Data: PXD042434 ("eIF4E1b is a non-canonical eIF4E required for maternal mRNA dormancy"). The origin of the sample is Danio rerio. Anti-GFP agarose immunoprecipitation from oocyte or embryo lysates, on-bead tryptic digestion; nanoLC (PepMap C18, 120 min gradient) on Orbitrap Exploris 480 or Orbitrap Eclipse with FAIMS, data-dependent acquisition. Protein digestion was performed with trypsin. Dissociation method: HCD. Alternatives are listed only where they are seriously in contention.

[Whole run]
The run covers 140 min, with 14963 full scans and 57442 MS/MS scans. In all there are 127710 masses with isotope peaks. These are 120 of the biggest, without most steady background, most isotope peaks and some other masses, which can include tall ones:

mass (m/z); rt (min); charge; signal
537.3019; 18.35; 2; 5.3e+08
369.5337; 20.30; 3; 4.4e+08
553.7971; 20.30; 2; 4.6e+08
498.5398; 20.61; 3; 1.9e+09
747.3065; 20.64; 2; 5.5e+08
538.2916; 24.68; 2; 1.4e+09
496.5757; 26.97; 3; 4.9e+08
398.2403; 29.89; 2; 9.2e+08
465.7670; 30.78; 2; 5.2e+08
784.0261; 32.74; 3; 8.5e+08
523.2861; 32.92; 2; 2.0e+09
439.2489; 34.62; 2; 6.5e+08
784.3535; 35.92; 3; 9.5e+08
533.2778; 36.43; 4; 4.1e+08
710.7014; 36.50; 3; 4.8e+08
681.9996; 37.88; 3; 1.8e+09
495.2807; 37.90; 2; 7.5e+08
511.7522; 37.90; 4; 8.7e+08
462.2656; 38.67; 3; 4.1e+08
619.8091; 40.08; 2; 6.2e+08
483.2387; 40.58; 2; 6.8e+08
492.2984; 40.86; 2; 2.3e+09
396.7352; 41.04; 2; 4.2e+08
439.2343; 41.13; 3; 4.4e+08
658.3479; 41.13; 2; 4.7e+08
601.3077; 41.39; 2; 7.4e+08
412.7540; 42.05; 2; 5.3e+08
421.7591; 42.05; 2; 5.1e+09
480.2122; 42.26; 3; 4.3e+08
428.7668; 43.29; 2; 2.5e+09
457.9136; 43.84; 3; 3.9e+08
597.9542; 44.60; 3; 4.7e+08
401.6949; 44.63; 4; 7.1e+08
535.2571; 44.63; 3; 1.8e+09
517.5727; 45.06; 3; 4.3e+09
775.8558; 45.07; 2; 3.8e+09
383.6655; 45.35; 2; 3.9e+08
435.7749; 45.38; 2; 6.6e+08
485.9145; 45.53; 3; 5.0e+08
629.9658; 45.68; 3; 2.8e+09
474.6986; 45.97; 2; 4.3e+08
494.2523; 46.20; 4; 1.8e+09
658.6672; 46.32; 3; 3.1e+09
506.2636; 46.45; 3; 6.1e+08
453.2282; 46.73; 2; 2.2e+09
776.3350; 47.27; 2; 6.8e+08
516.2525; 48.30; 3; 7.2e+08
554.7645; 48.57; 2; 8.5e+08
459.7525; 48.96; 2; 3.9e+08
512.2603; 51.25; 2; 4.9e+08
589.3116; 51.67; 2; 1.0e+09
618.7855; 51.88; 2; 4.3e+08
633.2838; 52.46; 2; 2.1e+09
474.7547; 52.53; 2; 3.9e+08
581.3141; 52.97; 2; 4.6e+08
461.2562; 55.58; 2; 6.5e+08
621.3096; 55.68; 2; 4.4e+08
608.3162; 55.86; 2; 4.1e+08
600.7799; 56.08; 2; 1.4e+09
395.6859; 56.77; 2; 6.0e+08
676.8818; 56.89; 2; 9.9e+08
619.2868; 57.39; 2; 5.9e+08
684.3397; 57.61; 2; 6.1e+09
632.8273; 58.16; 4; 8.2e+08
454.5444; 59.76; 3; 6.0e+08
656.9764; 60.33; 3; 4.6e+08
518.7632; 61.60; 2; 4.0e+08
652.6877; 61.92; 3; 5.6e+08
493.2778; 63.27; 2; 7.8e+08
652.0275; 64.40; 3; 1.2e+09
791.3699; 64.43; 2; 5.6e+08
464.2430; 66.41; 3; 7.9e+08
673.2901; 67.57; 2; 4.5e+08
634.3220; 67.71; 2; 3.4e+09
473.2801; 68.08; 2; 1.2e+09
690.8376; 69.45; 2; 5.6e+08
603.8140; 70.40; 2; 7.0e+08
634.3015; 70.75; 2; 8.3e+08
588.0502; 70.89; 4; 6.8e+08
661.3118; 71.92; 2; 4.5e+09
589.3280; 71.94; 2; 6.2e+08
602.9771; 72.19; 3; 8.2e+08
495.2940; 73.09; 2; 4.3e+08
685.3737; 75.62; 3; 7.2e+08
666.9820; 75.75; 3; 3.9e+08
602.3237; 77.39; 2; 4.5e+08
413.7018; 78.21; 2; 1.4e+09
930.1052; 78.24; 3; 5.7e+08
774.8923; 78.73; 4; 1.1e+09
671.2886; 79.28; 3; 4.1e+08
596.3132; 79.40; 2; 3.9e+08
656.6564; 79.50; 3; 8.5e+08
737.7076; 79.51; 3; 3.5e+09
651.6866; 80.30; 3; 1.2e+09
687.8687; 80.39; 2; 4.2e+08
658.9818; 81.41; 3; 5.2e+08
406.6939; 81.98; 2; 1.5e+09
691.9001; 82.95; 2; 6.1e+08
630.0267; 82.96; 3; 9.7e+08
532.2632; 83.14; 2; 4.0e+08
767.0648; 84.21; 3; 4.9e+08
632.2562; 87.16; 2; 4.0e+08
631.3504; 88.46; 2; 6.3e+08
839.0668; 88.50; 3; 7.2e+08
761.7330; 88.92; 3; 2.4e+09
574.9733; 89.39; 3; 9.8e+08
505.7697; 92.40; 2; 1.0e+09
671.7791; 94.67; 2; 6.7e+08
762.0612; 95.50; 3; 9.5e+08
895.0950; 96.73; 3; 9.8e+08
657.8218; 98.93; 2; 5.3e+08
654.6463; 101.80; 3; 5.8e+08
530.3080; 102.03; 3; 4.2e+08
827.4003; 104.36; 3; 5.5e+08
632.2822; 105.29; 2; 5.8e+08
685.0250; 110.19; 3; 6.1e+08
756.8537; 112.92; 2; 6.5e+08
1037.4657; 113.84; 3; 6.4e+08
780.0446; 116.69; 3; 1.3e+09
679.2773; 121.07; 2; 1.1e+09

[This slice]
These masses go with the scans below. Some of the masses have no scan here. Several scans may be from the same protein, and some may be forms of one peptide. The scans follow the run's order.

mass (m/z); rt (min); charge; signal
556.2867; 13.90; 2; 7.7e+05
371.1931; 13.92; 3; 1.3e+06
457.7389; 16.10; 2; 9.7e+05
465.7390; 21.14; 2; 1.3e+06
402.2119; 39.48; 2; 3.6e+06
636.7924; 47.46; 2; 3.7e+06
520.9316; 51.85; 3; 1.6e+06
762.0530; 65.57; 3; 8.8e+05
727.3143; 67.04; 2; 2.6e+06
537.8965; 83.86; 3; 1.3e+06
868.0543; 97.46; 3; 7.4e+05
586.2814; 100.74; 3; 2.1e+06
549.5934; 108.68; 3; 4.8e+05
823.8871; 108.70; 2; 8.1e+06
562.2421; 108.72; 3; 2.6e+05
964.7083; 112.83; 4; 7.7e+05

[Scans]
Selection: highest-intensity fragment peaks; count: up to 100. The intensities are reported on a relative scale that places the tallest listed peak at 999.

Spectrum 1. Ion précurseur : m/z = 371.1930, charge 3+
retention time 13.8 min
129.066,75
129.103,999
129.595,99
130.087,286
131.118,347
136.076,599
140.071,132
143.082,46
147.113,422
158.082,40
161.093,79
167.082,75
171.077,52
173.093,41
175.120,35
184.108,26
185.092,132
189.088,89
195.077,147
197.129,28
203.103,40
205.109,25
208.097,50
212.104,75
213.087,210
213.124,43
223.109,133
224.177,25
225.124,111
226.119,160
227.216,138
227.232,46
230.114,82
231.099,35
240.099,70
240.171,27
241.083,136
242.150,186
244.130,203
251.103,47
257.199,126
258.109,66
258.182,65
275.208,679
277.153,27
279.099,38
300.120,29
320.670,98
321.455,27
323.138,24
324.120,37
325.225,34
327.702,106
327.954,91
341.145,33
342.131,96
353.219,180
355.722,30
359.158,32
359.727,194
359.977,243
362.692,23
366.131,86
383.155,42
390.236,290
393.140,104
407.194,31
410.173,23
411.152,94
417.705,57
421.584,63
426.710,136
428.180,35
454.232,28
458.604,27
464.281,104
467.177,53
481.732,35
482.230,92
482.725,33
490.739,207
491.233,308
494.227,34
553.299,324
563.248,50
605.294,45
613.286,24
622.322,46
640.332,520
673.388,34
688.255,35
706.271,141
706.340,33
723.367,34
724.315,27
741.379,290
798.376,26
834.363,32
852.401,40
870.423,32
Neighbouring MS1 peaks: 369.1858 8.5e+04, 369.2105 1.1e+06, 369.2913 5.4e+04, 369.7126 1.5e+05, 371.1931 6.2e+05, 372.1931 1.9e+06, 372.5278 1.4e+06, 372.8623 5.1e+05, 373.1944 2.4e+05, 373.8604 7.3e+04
Plausible peptides:
  LQETSYDKK	high, 99%
Fragment matches: 129.103: y1-H2O, 129.595: y2-NH3++, 130.087: y1-NH3, 136.076: immonium Y, 147.113: y1, 161.093: int TS-CO, 171.077: int TS-H2O, 189.088: int TS, 203.103: int ET-CO, 213.087: int ET-H2O, 223.109: int SY-CO, 225.124: b2-NH3, 230.114: int QE-CO, 231.099: int ET, 240.099: int QE-H2O, 242.150: b2, 244.130: int DK, 251.103: int SY, 257.199: y2-H2O, 258.109: int QE, 258.182: y2-NH3, 275.208: y2, 277.153: y4++, 279.099: int YD, 320.670: y5++, 341.145: int QET-H2O, 359.158: int QET, 366.131: int SYD, 390.236: y3, 407.194: int YDK, 426.710: y7-H2O++, 454.232: b4-H2O, 467.177: int TSYD, 490.739: y8-H2O++, 491.233: y8-NH3++, 494.227: int SYDK, 553.299: y4, 622.322: y5-H2O, 640.332: y5, 723.367: y6-H2O, 741.379: y6, 870.423: y7

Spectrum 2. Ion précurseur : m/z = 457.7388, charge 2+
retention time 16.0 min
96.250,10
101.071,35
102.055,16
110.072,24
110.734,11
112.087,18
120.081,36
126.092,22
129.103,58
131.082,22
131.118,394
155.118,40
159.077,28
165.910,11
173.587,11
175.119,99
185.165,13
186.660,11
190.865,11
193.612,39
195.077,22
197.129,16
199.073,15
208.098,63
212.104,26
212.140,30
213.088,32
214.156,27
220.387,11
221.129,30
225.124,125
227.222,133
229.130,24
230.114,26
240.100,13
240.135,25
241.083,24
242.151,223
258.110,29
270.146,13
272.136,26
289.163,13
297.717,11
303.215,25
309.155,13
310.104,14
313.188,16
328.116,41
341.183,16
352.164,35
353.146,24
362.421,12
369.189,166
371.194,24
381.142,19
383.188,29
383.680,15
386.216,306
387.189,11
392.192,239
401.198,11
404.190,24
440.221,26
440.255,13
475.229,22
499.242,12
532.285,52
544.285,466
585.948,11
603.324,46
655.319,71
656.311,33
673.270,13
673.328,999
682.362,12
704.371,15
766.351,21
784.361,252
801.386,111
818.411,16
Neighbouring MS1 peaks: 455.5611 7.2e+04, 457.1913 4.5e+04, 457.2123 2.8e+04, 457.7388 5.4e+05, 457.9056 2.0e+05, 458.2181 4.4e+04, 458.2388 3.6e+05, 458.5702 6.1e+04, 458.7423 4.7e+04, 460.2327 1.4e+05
Plausible peptides:
  LQESAPNR	high, 99%
Fragment matches: 101.071: immonium Q, 102.055: immonium E, 112.087: immonium R-NH3, 131.082: int SA-CO, 159.077: int SA, 175.119: y1, 212.104: int PN, 214.156: a2, 225.124: b2-NH3, 229.130: y4++, 230.114: int QE-CO, 240.100: int QE-H2O, 242.151: b2, 258.110: int QE, 272.136: y2-NH3, 289.163: y2, 369.189: y3-NH3, 371.194: b3, 386.216: y3, 392.192: y7-H2O++, 401.198: y7++, 544.285: y5, 655.319: y6-H2O, 673.328: y6, 784.361: y7-NH3, 801.386: y7

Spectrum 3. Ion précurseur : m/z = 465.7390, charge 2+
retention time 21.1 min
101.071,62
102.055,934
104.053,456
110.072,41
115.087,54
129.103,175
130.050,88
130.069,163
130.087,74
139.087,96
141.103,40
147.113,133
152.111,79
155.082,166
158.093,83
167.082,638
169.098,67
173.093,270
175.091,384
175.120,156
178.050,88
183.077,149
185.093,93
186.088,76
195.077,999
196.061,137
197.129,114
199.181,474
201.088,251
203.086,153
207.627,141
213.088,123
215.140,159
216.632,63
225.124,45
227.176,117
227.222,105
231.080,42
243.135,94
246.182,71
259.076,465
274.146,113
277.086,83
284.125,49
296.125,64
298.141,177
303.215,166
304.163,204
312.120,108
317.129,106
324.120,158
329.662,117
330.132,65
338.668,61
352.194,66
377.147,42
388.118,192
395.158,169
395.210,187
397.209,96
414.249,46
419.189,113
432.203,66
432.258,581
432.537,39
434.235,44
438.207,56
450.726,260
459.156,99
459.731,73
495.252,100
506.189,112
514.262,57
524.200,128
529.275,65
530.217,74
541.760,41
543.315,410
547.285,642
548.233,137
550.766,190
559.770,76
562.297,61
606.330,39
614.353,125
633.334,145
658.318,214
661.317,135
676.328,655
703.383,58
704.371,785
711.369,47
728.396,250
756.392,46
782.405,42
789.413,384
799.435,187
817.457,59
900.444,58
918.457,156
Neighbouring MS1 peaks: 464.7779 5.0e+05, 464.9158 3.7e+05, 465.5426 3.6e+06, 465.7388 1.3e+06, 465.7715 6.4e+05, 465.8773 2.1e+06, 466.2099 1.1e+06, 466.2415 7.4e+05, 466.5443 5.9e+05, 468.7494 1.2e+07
Plausible peptides:
  MANAPAEVK	fairly high, 90%
Fragment matches: 102.055: immonium E, 104.053: immonium M, 129.103: y1-H2O, 130.087: y1-NH3, 147.113: y1, 175.091: a2, 203.086: b2, 246.182: y2, 317.129: b3, 543.315: y5, 614.353: y6, 711.369: y7-NH3, 728.396: y7, 782.405: y8-NH3, 799.435: y8

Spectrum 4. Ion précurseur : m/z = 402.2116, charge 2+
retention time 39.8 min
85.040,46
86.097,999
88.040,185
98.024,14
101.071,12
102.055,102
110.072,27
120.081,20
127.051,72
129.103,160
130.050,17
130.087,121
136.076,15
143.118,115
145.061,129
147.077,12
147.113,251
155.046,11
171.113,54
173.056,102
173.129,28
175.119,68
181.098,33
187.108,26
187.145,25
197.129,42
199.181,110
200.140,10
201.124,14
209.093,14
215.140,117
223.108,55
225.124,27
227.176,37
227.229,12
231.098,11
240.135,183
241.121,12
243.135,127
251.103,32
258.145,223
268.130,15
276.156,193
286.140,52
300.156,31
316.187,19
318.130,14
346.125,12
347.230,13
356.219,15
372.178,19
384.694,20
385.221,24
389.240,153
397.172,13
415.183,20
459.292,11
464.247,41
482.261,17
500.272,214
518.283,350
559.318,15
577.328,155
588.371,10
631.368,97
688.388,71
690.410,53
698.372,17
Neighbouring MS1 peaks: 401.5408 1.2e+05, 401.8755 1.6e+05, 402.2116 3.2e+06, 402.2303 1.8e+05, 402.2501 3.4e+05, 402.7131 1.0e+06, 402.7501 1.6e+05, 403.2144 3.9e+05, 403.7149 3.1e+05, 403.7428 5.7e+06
Plausible peptides:
  DGLEIEK	high, 99%
Fragment matches: 86.097: immonium L/I, 88.040: a1, 102.055: immonium E, 129.103: y1-H2O, 130.087: y1-NH3, 143.118: int GL-CO, 145.061: a2, 147.113: y1, 155.046: b2-H2O, 171.113: int GL, 173.056: b2, 215.140: int LE-CO, 225.124: int LE-H2O, 243.135: int LE, 258.145: a3, 268.130: b3-H2O, 276.156: y2, 286.140: b3, 300.156: int GLE, 316.187: y5++, 356.219: int LEI, 372.178: int EIE, 389.240: y3, 397.172: b4-H2O, 415.183: b4, 500.272: y4-H2O, 518.283: y4, 631.368: y5, 688.388: y6

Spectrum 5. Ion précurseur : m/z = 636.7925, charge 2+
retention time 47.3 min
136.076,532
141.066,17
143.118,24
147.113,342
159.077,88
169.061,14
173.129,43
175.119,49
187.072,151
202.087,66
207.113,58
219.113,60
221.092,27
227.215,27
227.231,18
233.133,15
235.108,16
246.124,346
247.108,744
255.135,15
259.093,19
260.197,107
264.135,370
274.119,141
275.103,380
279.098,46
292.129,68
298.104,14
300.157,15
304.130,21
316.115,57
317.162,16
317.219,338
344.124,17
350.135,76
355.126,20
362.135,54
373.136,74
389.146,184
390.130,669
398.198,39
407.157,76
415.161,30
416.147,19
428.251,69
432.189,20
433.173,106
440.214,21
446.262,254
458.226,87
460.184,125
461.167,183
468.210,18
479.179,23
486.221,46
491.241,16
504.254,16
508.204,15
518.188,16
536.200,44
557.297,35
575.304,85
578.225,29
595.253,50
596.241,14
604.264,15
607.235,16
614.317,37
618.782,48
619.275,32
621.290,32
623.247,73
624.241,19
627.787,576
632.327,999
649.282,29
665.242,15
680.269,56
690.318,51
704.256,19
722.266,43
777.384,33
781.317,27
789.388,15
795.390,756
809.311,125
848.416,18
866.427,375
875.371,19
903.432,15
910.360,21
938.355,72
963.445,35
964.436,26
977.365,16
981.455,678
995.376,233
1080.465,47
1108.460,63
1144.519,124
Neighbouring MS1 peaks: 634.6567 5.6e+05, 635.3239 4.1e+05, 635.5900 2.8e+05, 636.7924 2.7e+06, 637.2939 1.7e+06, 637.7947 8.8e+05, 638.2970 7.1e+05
Plausible peptides:
  QYDAYGEEGLK	high, 99%
Fragment matches: 136.076: immonium Y, 147.113: y1, 159.077: int DA-CO, 187.072: int DA, 207.113: int AY-CO, 221.092: int YG, 235.108: int AY, 259.093: int EE, 260.197: y2, 264.135: a2, 274.119: b2-H2O, 275.103: b2-NH3, 279.098: int YD, 292.129: b2, 298.104: int GEE-H2O, 300.157: int EGL, 316.115: int GEE, 317.219: y3, 350.135: int YDA, 373.136: int GEEG, 389.146: b3-H2O, 390.130: b3-NH3, 398.198: y7++, 407.157: b3, 428.251: y4-H2O, 446.262: y4, 460.184: b4-H2O, 461.167: b4-NH3, 479.179: int YGEE, 557.297: y5-H2O, 575.304: y5, 614.317: y6-H2O, 623.247: b5-H2O, 627.787: prec-H2O++, 632.327: y6, 680.269: b6-H2O, 777.384: y7-H2O, 795.390: y7, 809.311: b7-H2O, 848.416: y8-H2O, 866.427: y8, 938.355: b8-H2O, 963.445: y9-H2O, 964.436: y9-NH3, 981.455: y9, 995.376: b9-H2O, 1108.460: b10-H2O, 1144.519: y10

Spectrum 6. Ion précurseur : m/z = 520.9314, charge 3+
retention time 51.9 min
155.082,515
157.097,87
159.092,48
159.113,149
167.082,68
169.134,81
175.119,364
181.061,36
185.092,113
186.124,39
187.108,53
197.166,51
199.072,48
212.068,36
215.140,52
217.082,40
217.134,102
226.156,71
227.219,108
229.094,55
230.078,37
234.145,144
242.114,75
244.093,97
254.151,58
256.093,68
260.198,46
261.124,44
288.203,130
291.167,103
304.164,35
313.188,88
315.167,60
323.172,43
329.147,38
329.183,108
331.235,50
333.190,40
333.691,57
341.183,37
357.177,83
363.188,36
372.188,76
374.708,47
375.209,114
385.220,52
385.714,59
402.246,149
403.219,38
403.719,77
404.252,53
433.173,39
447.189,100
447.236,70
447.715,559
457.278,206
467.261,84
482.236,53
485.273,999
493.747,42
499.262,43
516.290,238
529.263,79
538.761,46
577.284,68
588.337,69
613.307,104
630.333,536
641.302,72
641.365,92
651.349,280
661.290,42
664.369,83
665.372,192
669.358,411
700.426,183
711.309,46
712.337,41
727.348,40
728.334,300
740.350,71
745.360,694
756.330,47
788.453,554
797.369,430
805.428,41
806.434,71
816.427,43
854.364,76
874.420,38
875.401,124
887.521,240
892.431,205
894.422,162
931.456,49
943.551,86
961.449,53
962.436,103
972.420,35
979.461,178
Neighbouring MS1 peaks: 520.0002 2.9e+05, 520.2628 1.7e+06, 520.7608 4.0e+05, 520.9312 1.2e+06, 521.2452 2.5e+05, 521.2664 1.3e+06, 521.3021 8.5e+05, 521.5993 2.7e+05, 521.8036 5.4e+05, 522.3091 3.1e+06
Plausible peptides:
  KGEGLPSFDNNNIR	high, 99%
Fragment matches: 157.097: int PS-CO, 167.082: int PS-H2O, 175.119: y1, 185.092: int PS, 186.124: b2, 229.094: int NN, 230.078: int DN, 244.093: int GEG, 288.203: y2, 315.167: b3, 357.177: int GEGL, 372.188: b4, 385.220: y3-NH3, 402.246: y3, 447.189: int PSFD, 457.278: a5, 467.261: b5-H2O, 485.273: b5, 499.262: y4-NH3, 516.290: y4, 538.761: y9++, 613.307: y5-NH3, 630.333: y5, 641.365: a7, 651.349: b7-H2O, 669.358: b7, 727.348: y6-H2O, 728.334: y6-NH3, 745.360: y6, 816.427: b8, 874.420: y7-H2O, 875.401: y7-NH3, 892.431: y7, 931.456: b9, 961.449: y8-H2O, 962.436: y8-NH3, 979.461: y8

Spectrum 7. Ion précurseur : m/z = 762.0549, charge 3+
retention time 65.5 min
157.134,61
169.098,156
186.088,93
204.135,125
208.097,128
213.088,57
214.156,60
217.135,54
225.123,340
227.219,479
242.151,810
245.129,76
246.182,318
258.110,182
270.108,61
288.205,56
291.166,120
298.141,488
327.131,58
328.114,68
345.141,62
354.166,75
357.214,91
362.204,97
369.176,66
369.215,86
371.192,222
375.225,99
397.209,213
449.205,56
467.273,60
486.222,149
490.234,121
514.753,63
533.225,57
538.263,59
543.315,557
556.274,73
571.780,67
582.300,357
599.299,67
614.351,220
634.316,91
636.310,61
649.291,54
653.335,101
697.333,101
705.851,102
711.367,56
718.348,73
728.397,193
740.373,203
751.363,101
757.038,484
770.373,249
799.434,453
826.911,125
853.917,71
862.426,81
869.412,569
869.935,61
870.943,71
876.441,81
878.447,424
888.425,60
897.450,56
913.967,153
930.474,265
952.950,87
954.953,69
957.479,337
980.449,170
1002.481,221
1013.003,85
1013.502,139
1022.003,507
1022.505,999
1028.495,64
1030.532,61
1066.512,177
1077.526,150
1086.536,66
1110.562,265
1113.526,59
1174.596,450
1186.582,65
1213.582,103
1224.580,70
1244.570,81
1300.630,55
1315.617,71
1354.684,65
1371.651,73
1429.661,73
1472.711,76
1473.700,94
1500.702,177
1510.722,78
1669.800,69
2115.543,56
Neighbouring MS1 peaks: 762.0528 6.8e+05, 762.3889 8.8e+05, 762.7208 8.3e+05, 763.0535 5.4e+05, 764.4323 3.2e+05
Against scan 3, the neutral mass is about 1353.68 Da heavier. The peaks in common include scan 3's y2, y5, y6, y7 and y8.
Plausible peptides:
  LQESAPNRVDPFMANAPAEVK	high, 99%
Fragment matches: 169.098: int AP, 186.088: int AN, 213.088: int DP, 214.156: a2, 217.135: int PF-CO, 225.123: b2-NH3, 242.151: b2, 245.129: int PF, 246.182: y2, 258.110: int QE, 298.141: int PAE, 327.131: int QES-H2O, 345.141: int QES, 354.166: b3-NH3, 357.214: y3-H2O, 369.176: int APAE, 371.192: b3, 375.225: y3, 397.209: int PAEV, 467.273: int PNRV, 543.315: y5, 582.300: int PNRVD, 614.351: y6, 636.310: y12-H2O++, 711.367: y7-NH3, 728.397: y7, 770.373: b14-NH3++, 799.434: y8, 869.935: y16-NH3++, 878.447: y16++, 913.967: y17++, 930.474: y9, 957.479: y18++, 1013.003: y19-H2O++, 1013.502: y19-H2O++ isotope, 1022.003: y19++, 1022.505: y19++ isotope, 1110.562: b10, 1174.596: y11, 1354.684: b12

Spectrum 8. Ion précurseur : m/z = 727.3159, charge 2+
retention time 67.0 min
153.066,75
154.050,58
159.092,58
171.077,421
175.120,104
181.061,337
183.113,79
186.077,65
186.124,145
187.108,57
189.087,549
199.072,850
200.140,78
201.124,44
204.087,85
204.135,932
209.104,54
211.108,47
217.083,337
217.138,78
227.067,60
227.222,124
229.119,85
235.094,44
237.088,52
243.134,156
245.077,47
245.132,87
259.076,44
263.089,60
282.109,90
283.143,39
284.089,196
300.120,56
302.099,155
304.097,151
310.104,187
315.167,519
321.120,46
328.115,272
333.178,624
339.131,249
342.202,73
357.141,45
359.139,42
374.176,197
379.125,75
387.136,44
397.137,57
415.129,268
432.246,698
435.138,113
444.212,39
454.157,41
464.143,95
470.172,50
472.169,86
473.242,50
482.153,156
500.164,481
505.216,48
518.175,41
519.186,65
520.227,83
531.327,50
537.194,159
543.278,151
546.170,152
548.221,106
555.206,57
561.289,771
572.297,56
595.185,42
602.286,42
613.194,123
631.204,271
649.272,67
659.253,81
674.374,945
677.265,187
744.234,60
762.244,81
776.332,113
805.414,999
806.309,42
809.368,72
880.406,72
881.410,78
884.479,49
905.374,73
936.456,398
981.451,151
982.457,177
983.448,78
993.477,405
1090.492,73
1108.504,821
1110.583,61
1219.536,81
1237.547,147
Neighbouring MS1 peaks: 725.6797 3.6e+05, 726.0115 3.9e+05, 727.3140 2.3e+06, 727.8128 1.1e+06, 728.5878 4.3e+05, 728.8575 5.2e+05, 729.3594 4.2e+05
Plausible peptides:
  ESEN[+0.9840]GMMLEVEGK	high, 99%
Fragment matches: 186.124: y2-H2O, 187.108: y2-NH3, 189.087: a2, 199.072: b2-H2O, 201.124: int EV-CO, 204.135: y2, 211.108: int EV-H2O, 217.083: b2, 217.138: int ML-CO, 227.067: int EN[+0.9840]-H2O, 229.119: int EV, 235.094: int MM-CO, 243.134: int LE, 245.077: int EN[+0.9840], 245.132: int ML, 263.089: int MM, 284.089: int EN[+0.9840]G-H2O, 302.099: int EN[+0.9840]G, 304.097: int N[+0.9840]GM, 315.167: y3-H2O, 328.115: b3-H2O, 333.178: y3, 342.202: int LEV, 374.176: int MLE, 432.246: y4, 435.138: int N[+0.9840]GMM, 473.242: int MLEV, 500.164: b5-H2O, 505.216: int MMLE, 518.175: b5, 543.278: y5-H2O, 561.289: y5, 631.204: b6-H2O, 674.374: y6, 762.244: b7-H2O, 805.414: y7, 936.456: y8, 993.477: y9, 1090.492: y10-H2O, 1108.504: y10, 1219.536: y11-H2O, 1237.547: y11

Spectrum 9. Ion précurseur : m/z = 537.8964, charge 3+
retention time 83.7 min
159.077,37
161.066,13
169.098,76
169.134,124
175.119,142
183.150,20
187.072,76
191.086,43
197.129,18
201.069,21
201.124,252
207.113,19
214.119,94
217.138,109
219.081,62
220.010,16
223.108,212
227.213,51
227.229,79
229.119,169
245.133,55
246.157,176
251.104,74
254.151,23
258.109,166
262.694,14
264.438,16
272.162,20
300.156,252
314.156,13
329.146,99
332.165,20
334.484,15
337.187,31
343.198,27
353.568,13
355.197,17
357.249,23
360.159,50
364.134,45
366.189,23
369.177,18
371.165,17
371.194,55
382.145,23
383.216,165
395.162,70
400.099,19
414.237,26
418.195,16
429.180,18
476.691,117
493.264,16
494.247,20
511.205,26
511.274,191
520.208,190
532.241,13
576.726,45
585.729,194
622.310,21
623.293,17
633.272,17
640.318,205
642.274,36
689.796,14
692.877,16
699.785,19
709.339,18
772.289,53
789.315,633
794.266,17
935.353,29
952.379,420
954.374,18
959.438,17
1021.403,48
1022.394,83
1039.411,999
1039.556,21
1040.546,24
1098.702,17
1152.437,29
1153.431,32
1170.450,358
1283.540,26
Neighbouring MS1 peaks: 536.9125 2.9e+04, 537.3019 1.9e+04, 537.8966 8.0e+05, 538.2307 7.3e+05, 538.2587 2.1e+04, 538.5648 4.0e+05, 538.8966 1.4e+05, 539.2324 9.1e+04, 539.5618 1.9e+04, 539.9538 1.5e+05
Plausible peptides:
  AAADLMSYC[+45.9877]EQHAR	fairly high, 90%
Fragment matches: 159.077: int AD-CO, 175.119: y1, 187.072: int AD, 191.086: int MS-CO, 201.069: int MS-H2O, 201.124: int DL-CO, 214.119: b3, 217.138: int LM-CO, 219.081: int MS, 223.108: int SY-CO, 229.119: int DL, 245.133: int LM, 246.157: y2, 251.104: int SY, 258.109: int EQ, 300.156: int ADL, 314.156: int LMS-H2O, 329.146: b4, 332.165: int LMS, 360.159: int DLM, 364.134: int MSY-H2O, 366.189: y3-NH3, 371.194: int AADL, 382.145: int MSY, 383.216: y3, 395.162: y6++, 400.099: int SYC[+45.9877], 476.691: y7++, 493.264: y4-H2O, 494.247: y4-NH3, 511.205: y8-H2O++, 511.274: y4, 520.208: y8++, 576.726: y9-H2O++, 585.729: y9++, 622.310: y5-H2O, 623.293: y5-NH3, 633.272: y10-H2O++, 640.318: y5, 642.274: y10++, 699.785: y11++, 772.289: y6-NH3, 789.315: y6, 935.353: y7-NH3, 952.379: y7, 1021.403: y8-H2O, 1022.394: y8-NH3, 1039.411: y8, 1152.437: y9-H2O, 1153.431: y9-NH3, 1170.450: y9, 1283.540: y10

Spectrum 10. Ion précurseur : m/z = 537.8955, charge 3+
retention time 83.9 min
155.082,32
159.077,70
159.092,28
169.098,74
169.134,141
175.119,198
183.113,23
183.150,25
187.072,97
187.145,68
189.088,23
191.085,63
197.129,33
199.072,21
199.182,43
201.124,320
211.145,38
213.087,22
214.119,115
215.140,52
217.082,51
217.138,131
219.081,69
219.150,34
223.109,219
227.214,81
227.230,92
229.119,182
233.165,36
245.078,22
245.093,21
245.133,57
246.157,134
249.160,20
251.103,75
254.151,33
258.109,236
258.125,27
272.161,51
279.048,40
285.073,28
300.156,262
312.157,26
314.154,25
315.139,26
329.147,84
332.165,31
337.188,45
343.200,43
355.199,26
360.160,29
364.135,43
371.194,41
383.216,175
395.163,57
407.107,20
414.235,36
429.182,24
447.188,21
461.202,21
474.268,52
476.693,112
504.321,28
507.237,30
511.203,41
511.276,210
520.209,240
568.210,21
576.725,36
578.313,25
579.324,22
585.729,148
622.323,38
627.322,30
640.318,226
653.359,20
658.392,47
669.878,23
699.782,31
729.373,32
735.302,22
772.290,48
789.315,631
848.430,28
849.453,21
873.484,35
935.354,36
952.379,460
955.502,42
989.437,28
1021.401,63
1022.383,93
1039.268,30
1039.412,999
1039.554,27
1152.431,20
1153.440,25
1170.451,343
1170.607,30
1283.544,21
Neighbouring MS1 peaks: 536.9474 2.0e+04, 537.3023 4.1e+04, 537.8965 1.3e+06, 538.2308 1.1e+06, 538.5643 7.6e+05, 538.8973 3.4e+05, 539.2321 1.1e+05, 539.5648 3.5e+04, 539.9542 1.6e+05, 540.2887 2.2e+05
Same precursor as scan 9 and at about the same time. Recurring here: that scan's y7, y7++, y8, y8++, y9, y9++, y10 and y11++.
Plausible peptides:
  AAADLMSYC[+45.9877]EQHAR	fairly high, 90%
Fragment matches: 159.077: int AD-CO, 175.119: y1, 187.072: int AD, 191.085: int MS-CO, 201.124: int DL-CO, 214.119: b3, 217.138: int LM-CO, 219.081: int MS, 223.109: int SY-CO, 229.119: int DL, 245.133: int LM, 246.157: y2, 251.103: int SY, 258.109: int EQ, 279.048: int C[+45.9877]E, 300.156: int ADL, 314.154: int LMS-H2O, 329.147: b4, 332.165: int LMS, 360.160: int DLM, 371.194: int AADL, 383.216: y3, 395.163: y6++, 407.107: int C[+45.9877]EQ, 476.693: y7++, 511.203: y8-H2O++, 511.276: y4, 520.209: y8++, 576.725: y9-H2O++, 585.729: y9++, 640.318: y5, 699.782: y11++, 735.302: y12++, 772.290: y6-NH3, 789.315: y6, 935.354: y7-NH3, 952.379: y7, 1021.401: y8-H2O, 1022.383: y8-NH3, 1039.412: y8, 1170.451: y9, 1283.544: y10

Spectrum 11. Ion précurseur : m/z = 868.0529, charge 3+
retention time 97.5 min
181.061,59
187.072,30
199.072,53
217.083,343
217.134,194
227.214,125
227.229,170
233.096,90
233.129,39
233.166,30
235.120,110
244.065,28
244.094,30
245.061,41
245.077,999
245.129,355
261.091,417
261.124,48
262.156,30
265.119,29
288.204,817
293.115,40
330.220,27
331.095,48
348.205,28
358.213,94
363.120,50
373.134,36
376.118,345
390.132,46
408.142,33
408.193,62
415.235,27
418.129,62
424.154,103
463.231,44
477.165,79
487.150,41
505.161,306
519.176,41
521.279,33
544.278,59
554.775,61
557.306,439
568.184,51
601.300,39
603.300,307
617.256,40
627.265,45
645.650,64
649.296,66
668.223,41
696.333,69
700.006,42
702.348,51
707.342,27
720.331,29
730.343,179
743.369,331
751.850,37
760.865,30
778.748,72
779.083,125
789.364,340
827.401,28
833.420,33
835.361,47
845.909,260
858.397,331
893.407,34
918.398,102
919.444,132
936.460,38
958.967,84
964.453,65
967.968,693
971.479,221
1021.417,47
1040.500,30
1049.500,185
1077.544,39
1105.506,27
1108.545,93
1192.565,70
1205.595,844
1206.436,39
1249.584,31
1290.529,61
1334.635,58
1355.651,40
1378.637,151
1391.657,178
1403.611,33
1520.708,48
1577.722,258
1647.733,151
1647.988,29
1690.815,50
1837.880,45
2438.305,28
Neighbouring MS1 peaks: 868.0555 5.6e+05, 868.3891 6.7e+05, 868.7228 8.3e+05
Plausible peptides:
  DEMEYPFIGEGEPHIDGEPGDLR	high, 99%
Fragment matches: 187.072: int GE, 217.083: a2, 217.134: int PF-CO, 233.096: int EM-CO, 233.129: int YP-CO, 235.120: int PH, 244.094: int GEG, 245.077: b2, 245.129: int PF, 261.091: int EM, 261.124: int YP, 265.119: int EY-CO, 288.204: y2, 293.115: int EY, 348.205: int PHI, 358.213: int PFI, 373.134: int GEGE, 376.118: b3, 390.132: int EME, 408.193: int YPF, 415.235: int PFIG, 424.154: int MEY, 463.231: int PHID, 477.165: a4, 487.150: b4-H2O, 505.161: b4, 521.279: int YPFI, 544.278: int PFIGE, 554.775: y10++, 557.306: y5, 601.300: int PFIGEG, 603.300: y11++, 649.296: int PHIDGE, 668.223: b5, 696.333: y13++, 743.369: y7, 751.850: y14-H2O++, 789.364: y15++, 845.909: y16++, 858.397: y8, 919.444: y17++, 958.967: y18-H2O++, 967.968: y18++, 971.479: y9, 1040.500: y19-H2O++, 1049.500: y19++, 1105.506: y20-NH3++, 1108.545: y10, 1205.595: y11, 1334.635: y12, 1391.657: y13, 1520.708: y14, 1577.722: y15, 1690.815: y16, 1837.880: y17

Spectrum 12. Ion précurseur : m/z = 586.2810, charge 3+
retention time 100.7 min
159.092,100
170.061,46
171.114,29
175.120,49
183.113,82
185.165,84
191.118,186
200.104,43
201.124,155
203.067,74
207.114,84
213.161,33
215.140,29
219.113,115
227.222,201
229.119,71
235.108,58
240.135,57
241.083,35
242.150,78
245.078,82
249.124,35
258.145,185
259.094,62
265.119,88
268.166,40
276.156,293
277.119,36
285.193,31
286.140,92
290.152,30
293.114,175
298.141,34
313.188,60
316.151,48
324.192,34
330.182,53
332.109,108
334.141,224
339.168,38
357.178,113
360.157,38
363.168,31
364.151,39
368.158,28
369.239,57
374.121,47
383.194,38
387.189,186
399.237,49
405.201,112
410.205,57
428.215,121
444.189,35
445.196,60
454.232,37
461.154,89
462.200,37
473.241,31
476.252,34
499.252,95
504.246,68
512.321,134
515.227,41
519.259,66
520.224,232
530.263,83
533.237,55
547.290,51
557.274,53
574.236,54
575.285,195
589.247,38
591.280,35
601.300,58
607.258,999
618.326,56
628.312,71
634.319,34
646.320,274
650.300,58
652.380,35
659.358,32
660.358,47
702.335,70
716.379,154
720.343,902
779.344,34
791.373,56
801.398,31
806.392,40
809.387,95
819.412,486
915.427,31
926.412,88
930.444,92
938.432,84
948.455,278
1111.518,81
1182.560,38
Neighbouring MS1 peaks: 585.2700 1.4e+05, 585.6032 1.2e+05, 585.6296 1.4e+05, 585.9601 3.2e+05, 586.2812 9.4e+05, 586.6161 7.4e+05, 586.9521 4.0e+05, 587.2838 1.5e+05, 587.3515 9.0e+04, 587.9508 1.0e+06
Plausible peptides:
  FADLGAAYEVLSDEEK	high, 99%
Fragment matches: 171.114: int LG, 183.113: int LS-H2O, 185.165: int VL-CO, 191.118: a2, 200.104: int GAA, 201.124: int LS, 203.067: int SD, 207.114: int AY-CO, 213.161: int VL, 219.113: b2, 229.119: int DL, 235.108: int AY, 241.083: int EE-H2O, 242.150: int LGA, 245.078: int DE, 258.145: y2-H2O, 259.094: int EE, 265.119: int YE-CO, 276.156: y2, 286.140: int DLG, 293.114: int YE, 298.141: int LSD-H2O, 313.188: int LGAA, 316.151: int LSD, 332.109: int SDE, 334.141: b3, 357.178: int ADLG, 363.168: int GAAY, 364.151: int AYE, 374.121: int DEE, 387.189: y3-H2O, 405.201: y3, 410.205: y7++, 445.196: int LSDE, 461.154: int SDEE, 476.252: a5, 504.246: b5, 520.224: y4, 547.290: a6, 557.274: b6-H2O, 575.285: b6, 589.247: y5-H2O, 607.258: y5, 618.326: a7, 628.312: b7-H2O, 646.320: b7, 702.335: y6-H2O, 720.343: y6, 791.373: b8-H2O, 801.398: y7-H2O, 809.387: b8, 819.412: y7, 930.444: y8-H2O, 938.432: b9, 948.455: y8, 1111.518: y9, 1182.560: y10

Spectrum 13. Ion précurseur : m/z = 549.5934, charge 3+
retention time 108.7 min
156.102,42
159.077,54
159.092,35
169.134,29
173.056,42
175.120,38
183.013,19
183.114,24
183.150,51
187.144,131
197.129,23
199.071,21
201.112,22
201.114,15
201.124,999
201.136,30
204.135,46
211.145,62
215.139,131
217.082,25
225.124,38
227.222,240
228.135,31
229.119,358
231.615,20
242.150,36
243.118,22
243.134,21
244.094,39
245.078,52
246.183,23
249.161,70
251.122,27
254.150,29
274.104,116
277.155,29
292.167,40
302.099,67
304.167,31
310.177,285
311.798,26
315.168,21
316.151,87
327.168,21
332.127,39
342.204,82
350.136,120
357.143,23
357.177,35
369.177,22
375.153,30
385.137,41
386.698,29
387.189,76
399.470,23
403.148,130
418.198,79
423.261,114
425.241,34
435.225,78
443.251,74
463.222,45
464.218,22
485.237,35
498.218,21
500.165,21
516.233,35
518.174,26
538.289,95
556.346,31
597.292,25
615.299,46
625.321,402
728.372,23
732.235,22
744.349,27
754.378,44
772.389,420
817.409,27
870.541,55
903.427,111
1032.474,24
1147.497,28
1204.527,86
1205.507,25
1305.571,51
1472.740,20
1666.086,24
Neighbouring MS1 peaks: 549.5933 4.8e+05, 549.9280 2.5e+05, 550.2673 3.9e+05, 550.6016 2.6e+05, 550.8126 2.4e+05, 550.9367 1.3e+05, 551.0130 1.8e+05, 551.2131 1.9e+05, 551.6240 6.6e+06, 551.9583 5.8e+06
Plausible peptides:
  DIITGDEMFSDIYK	high, 99%
Fragment matches: 159.077: int TG, 173.056: int GD, 187.144: int IT-CO, 197.129: int IT-H2O, 201.124: a2, 215.139: int IT, 217.082: int DE-CO, 229.119: b2, 245.078: int DE, 249.161: int IY-CO, 274.104: int TGD, 277.155: int IY, 292.167: y2-H2O, 302.099: int GDE, 310.177: y2, 316.151: int SDI, 332.127: int FSD-H2O, 342.204: b3, 350.136: int FSD, 386.698: y6++, 387.189: int ITGD, 403.148: int TGDE, 423.261: y3, 425.241: b4-H2O, 443.251: b4, 463.222: int FSDI, 538.289: y4, 597.292: b6-H2O, 615.299: b6, 625.321: y5, 744.349: b7, 754.378: y6-H2O, 772.389: y6, 903.427: y7, 1032.474: y8, 1147.497: y9, 1204.527: y10, 1305.571: y11

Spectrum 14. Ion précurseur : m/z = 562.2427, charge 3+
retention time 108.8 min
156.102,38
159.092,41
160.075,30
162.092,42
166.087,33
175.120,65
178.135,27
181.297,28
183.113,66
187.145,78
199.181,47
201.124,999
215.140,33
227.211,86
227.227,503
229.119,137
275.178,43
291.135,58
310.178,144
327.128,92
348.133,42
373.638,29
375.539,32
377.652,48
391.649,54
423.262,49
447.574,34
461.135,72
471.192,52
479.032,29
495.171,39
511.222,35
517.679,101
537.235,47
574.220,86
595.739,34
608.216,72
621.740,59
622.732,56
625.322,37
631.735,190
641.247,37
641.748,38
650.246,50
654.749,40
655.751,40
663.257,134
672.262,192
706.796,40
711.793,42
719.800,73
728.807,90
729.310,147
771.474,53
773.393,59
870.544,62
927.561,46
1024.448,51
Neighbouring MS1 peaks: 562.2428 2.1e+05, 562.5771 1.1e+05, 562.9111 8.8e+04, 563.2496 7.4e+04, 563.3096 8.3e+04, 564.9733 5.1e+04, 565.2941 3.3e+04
Plausible peptides:
  DIITGDEMFSDIYK + a calcium ion in place of two protons (+37.947 Da) (site open)	low, 40%
Fragment matches: 201.124: a2, 229.119: b2, 310.178: y2, 423.262: y3, 621.740: y10++, 625.322: y5, 663.257: y11-H2O++, 672.262: y11++, 719.800: y12-H2O++, 728.807: y12++, 729.310: y12++ isotope

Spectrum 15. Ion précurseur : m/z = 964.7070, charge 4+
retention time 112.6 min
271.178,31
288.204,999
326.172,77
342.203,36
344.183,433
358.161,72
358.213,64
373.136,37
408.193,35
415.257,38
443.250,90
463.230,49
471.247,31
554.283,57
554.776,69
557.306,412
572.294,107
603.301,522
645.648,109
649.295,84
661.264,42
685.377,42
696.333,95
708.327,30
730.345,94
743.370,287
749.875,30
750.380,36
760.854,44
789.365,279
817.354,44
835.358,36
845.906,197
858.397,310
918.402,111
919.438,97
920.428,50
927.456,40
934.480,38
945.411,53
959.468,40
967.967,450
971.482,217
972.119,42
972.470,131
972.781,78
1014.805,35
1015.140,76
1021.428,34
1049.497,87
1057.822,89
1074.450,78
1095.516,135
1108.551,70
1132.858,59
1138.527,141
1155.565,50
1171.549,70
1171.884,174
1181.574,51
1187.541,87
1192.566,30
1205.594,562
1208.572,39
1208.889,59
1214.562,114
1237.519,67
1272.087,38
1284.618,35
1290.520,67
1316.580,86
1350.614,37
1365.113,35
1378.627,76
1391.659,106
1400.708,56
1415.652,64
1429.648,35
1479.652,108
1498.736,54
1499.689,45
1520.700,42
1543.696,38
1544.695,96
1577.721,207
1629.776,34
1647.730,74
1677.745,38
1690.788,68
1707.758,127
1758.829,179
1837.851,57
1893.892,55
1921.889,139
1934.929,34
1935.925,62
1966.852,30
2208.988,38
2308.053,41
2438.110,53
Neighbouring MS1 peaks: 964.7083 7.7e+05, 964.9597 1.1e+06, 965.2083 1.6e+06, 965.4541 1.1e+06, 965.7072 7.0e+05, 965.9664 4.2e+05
Against scan 11, the neutral mass is about 1253.66 Da heavier. Shared peaks include that scan's y13++, y14, y15, y15++, y16++, y17++, y18++ and y19++. Shifted by that mass: scan 11's b2 to 1498.736 (b13 here), b3 to 1629.776 (b14 here), b4 to 1758.829 (b15 here), b5 to 1921.889 (b16 here).
Plausible peptides:
  TLEVEIEQGVRDEMEYPFIGEGEPHIDGEPGDLR	high, 99%
Fragment matches: 271.178: y2-NH3, 288.204: y2, 326.172: b3-H2O, 342.203: int LEV, 344.183: b3, 358.161: int EVE, 358.213: int PFI, 373.136: int GEGE, 408.193: int YPF, 415.257: a4, 443.250: b4, 463.230: int PHID, 471.247: int LEVE, 554.283: b5-H2O, 554.776: y10++, 557.306: y5, 572.294: b5, 603.301: y11++, 645.648: y18+++, 649.295: int PHIDGE, 685.377: b6, 696.333: y13++, 743.370: y7, 749.875: b13++, 750.380: b13++ isotope, 760.854: y14++, 789.365: y15++, 845.906: y16++, 858.397: y8, 919.438: y17++, 967.967: y18++, 971.482: y9, 972.119: y26+++, 1014.805: y27+++, 1015.140: y27+++ isotope, 1049.497: y19++, 1057.822: y28+++, 1095.516: y29+++, 1108.551: y10, 1132.858: b30+++, 1138.527: y30+++, 1171.549: y31+++, 1171.884: y31+++ isotope, 1205.594: y11, 1214.562: y32+++, 1391.659: y13, 1498.736: b13, 1520.700: y14, 1577.721: y15, 1629.776: b14, 1758.829: b15, 1893.892: a16, 1921.889: b16, 1934.929: y18, 1935.925: y18 isotope

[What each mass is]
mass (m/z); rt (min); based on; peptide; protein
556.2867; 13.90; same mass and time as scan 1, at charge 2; LQETSYDKK; tpt1
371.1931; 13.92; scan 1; LQETSYDKK; tpt1
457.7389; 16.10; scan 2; LQESAPNR; tpt1
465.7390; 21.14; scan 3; MANAPAEVK; tpt1
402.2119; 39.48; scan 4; DGLEIEK; tpt1
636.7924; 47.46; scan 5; QYDAYGEEGLK; dnajb11
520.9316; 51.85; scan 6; KGEGLPSFDNNNIR; dnajb11
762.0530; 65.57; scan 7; LQESAPNRVDPFMANAPAEVK; tpt1
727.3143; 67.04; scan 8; ESEN[+0.9840]GMMLEVEGK; tpt1
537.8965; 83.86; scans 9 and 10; AAADLMSYC[+45.9877]EQHAR; gng7
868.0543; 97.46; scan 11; DEMEYPFIGEGEPHIDGEPGDLR; dnajb11
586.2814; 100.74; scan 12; FADLGAAYEVLSDEEK; dnajb11
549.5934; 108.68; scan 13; DIITGDEMFSDIYK; tpt1
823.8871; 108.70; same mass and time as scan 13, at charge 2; DIITGDEMFSDIYK; tpt1
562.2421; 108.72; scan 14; DIITGDEMFSDIYK plus a calcium ion in place of two protons (+37.947 Da), site not determined (only a guess); tpt1, if the peptide is right
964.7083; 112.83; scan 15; TLEVEIEQGVRDEMEYPFIGEGEPHIDGEPGDLR; dnajb11

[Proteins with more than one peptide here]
- Scans 1, 2, 3, 4, 7, 8 and 13: 7 peptides of Translationally-controlled tumor protein homolog (tpt1, Q9DGK4). These scans cover residues 6-19, 22-34, 77-85, 102-122 and 164-170 of its 171 residues. Scan 14 may belong here too.
- Scans 5, 6, 11, 12 and 15: 5 peptides of DnaJ homolog subfamily B member 11 (dnajb11, Q6NYZ0). These scans cover residues 69-84, 87-97, 209-242 and 304-317 of its 360 residues.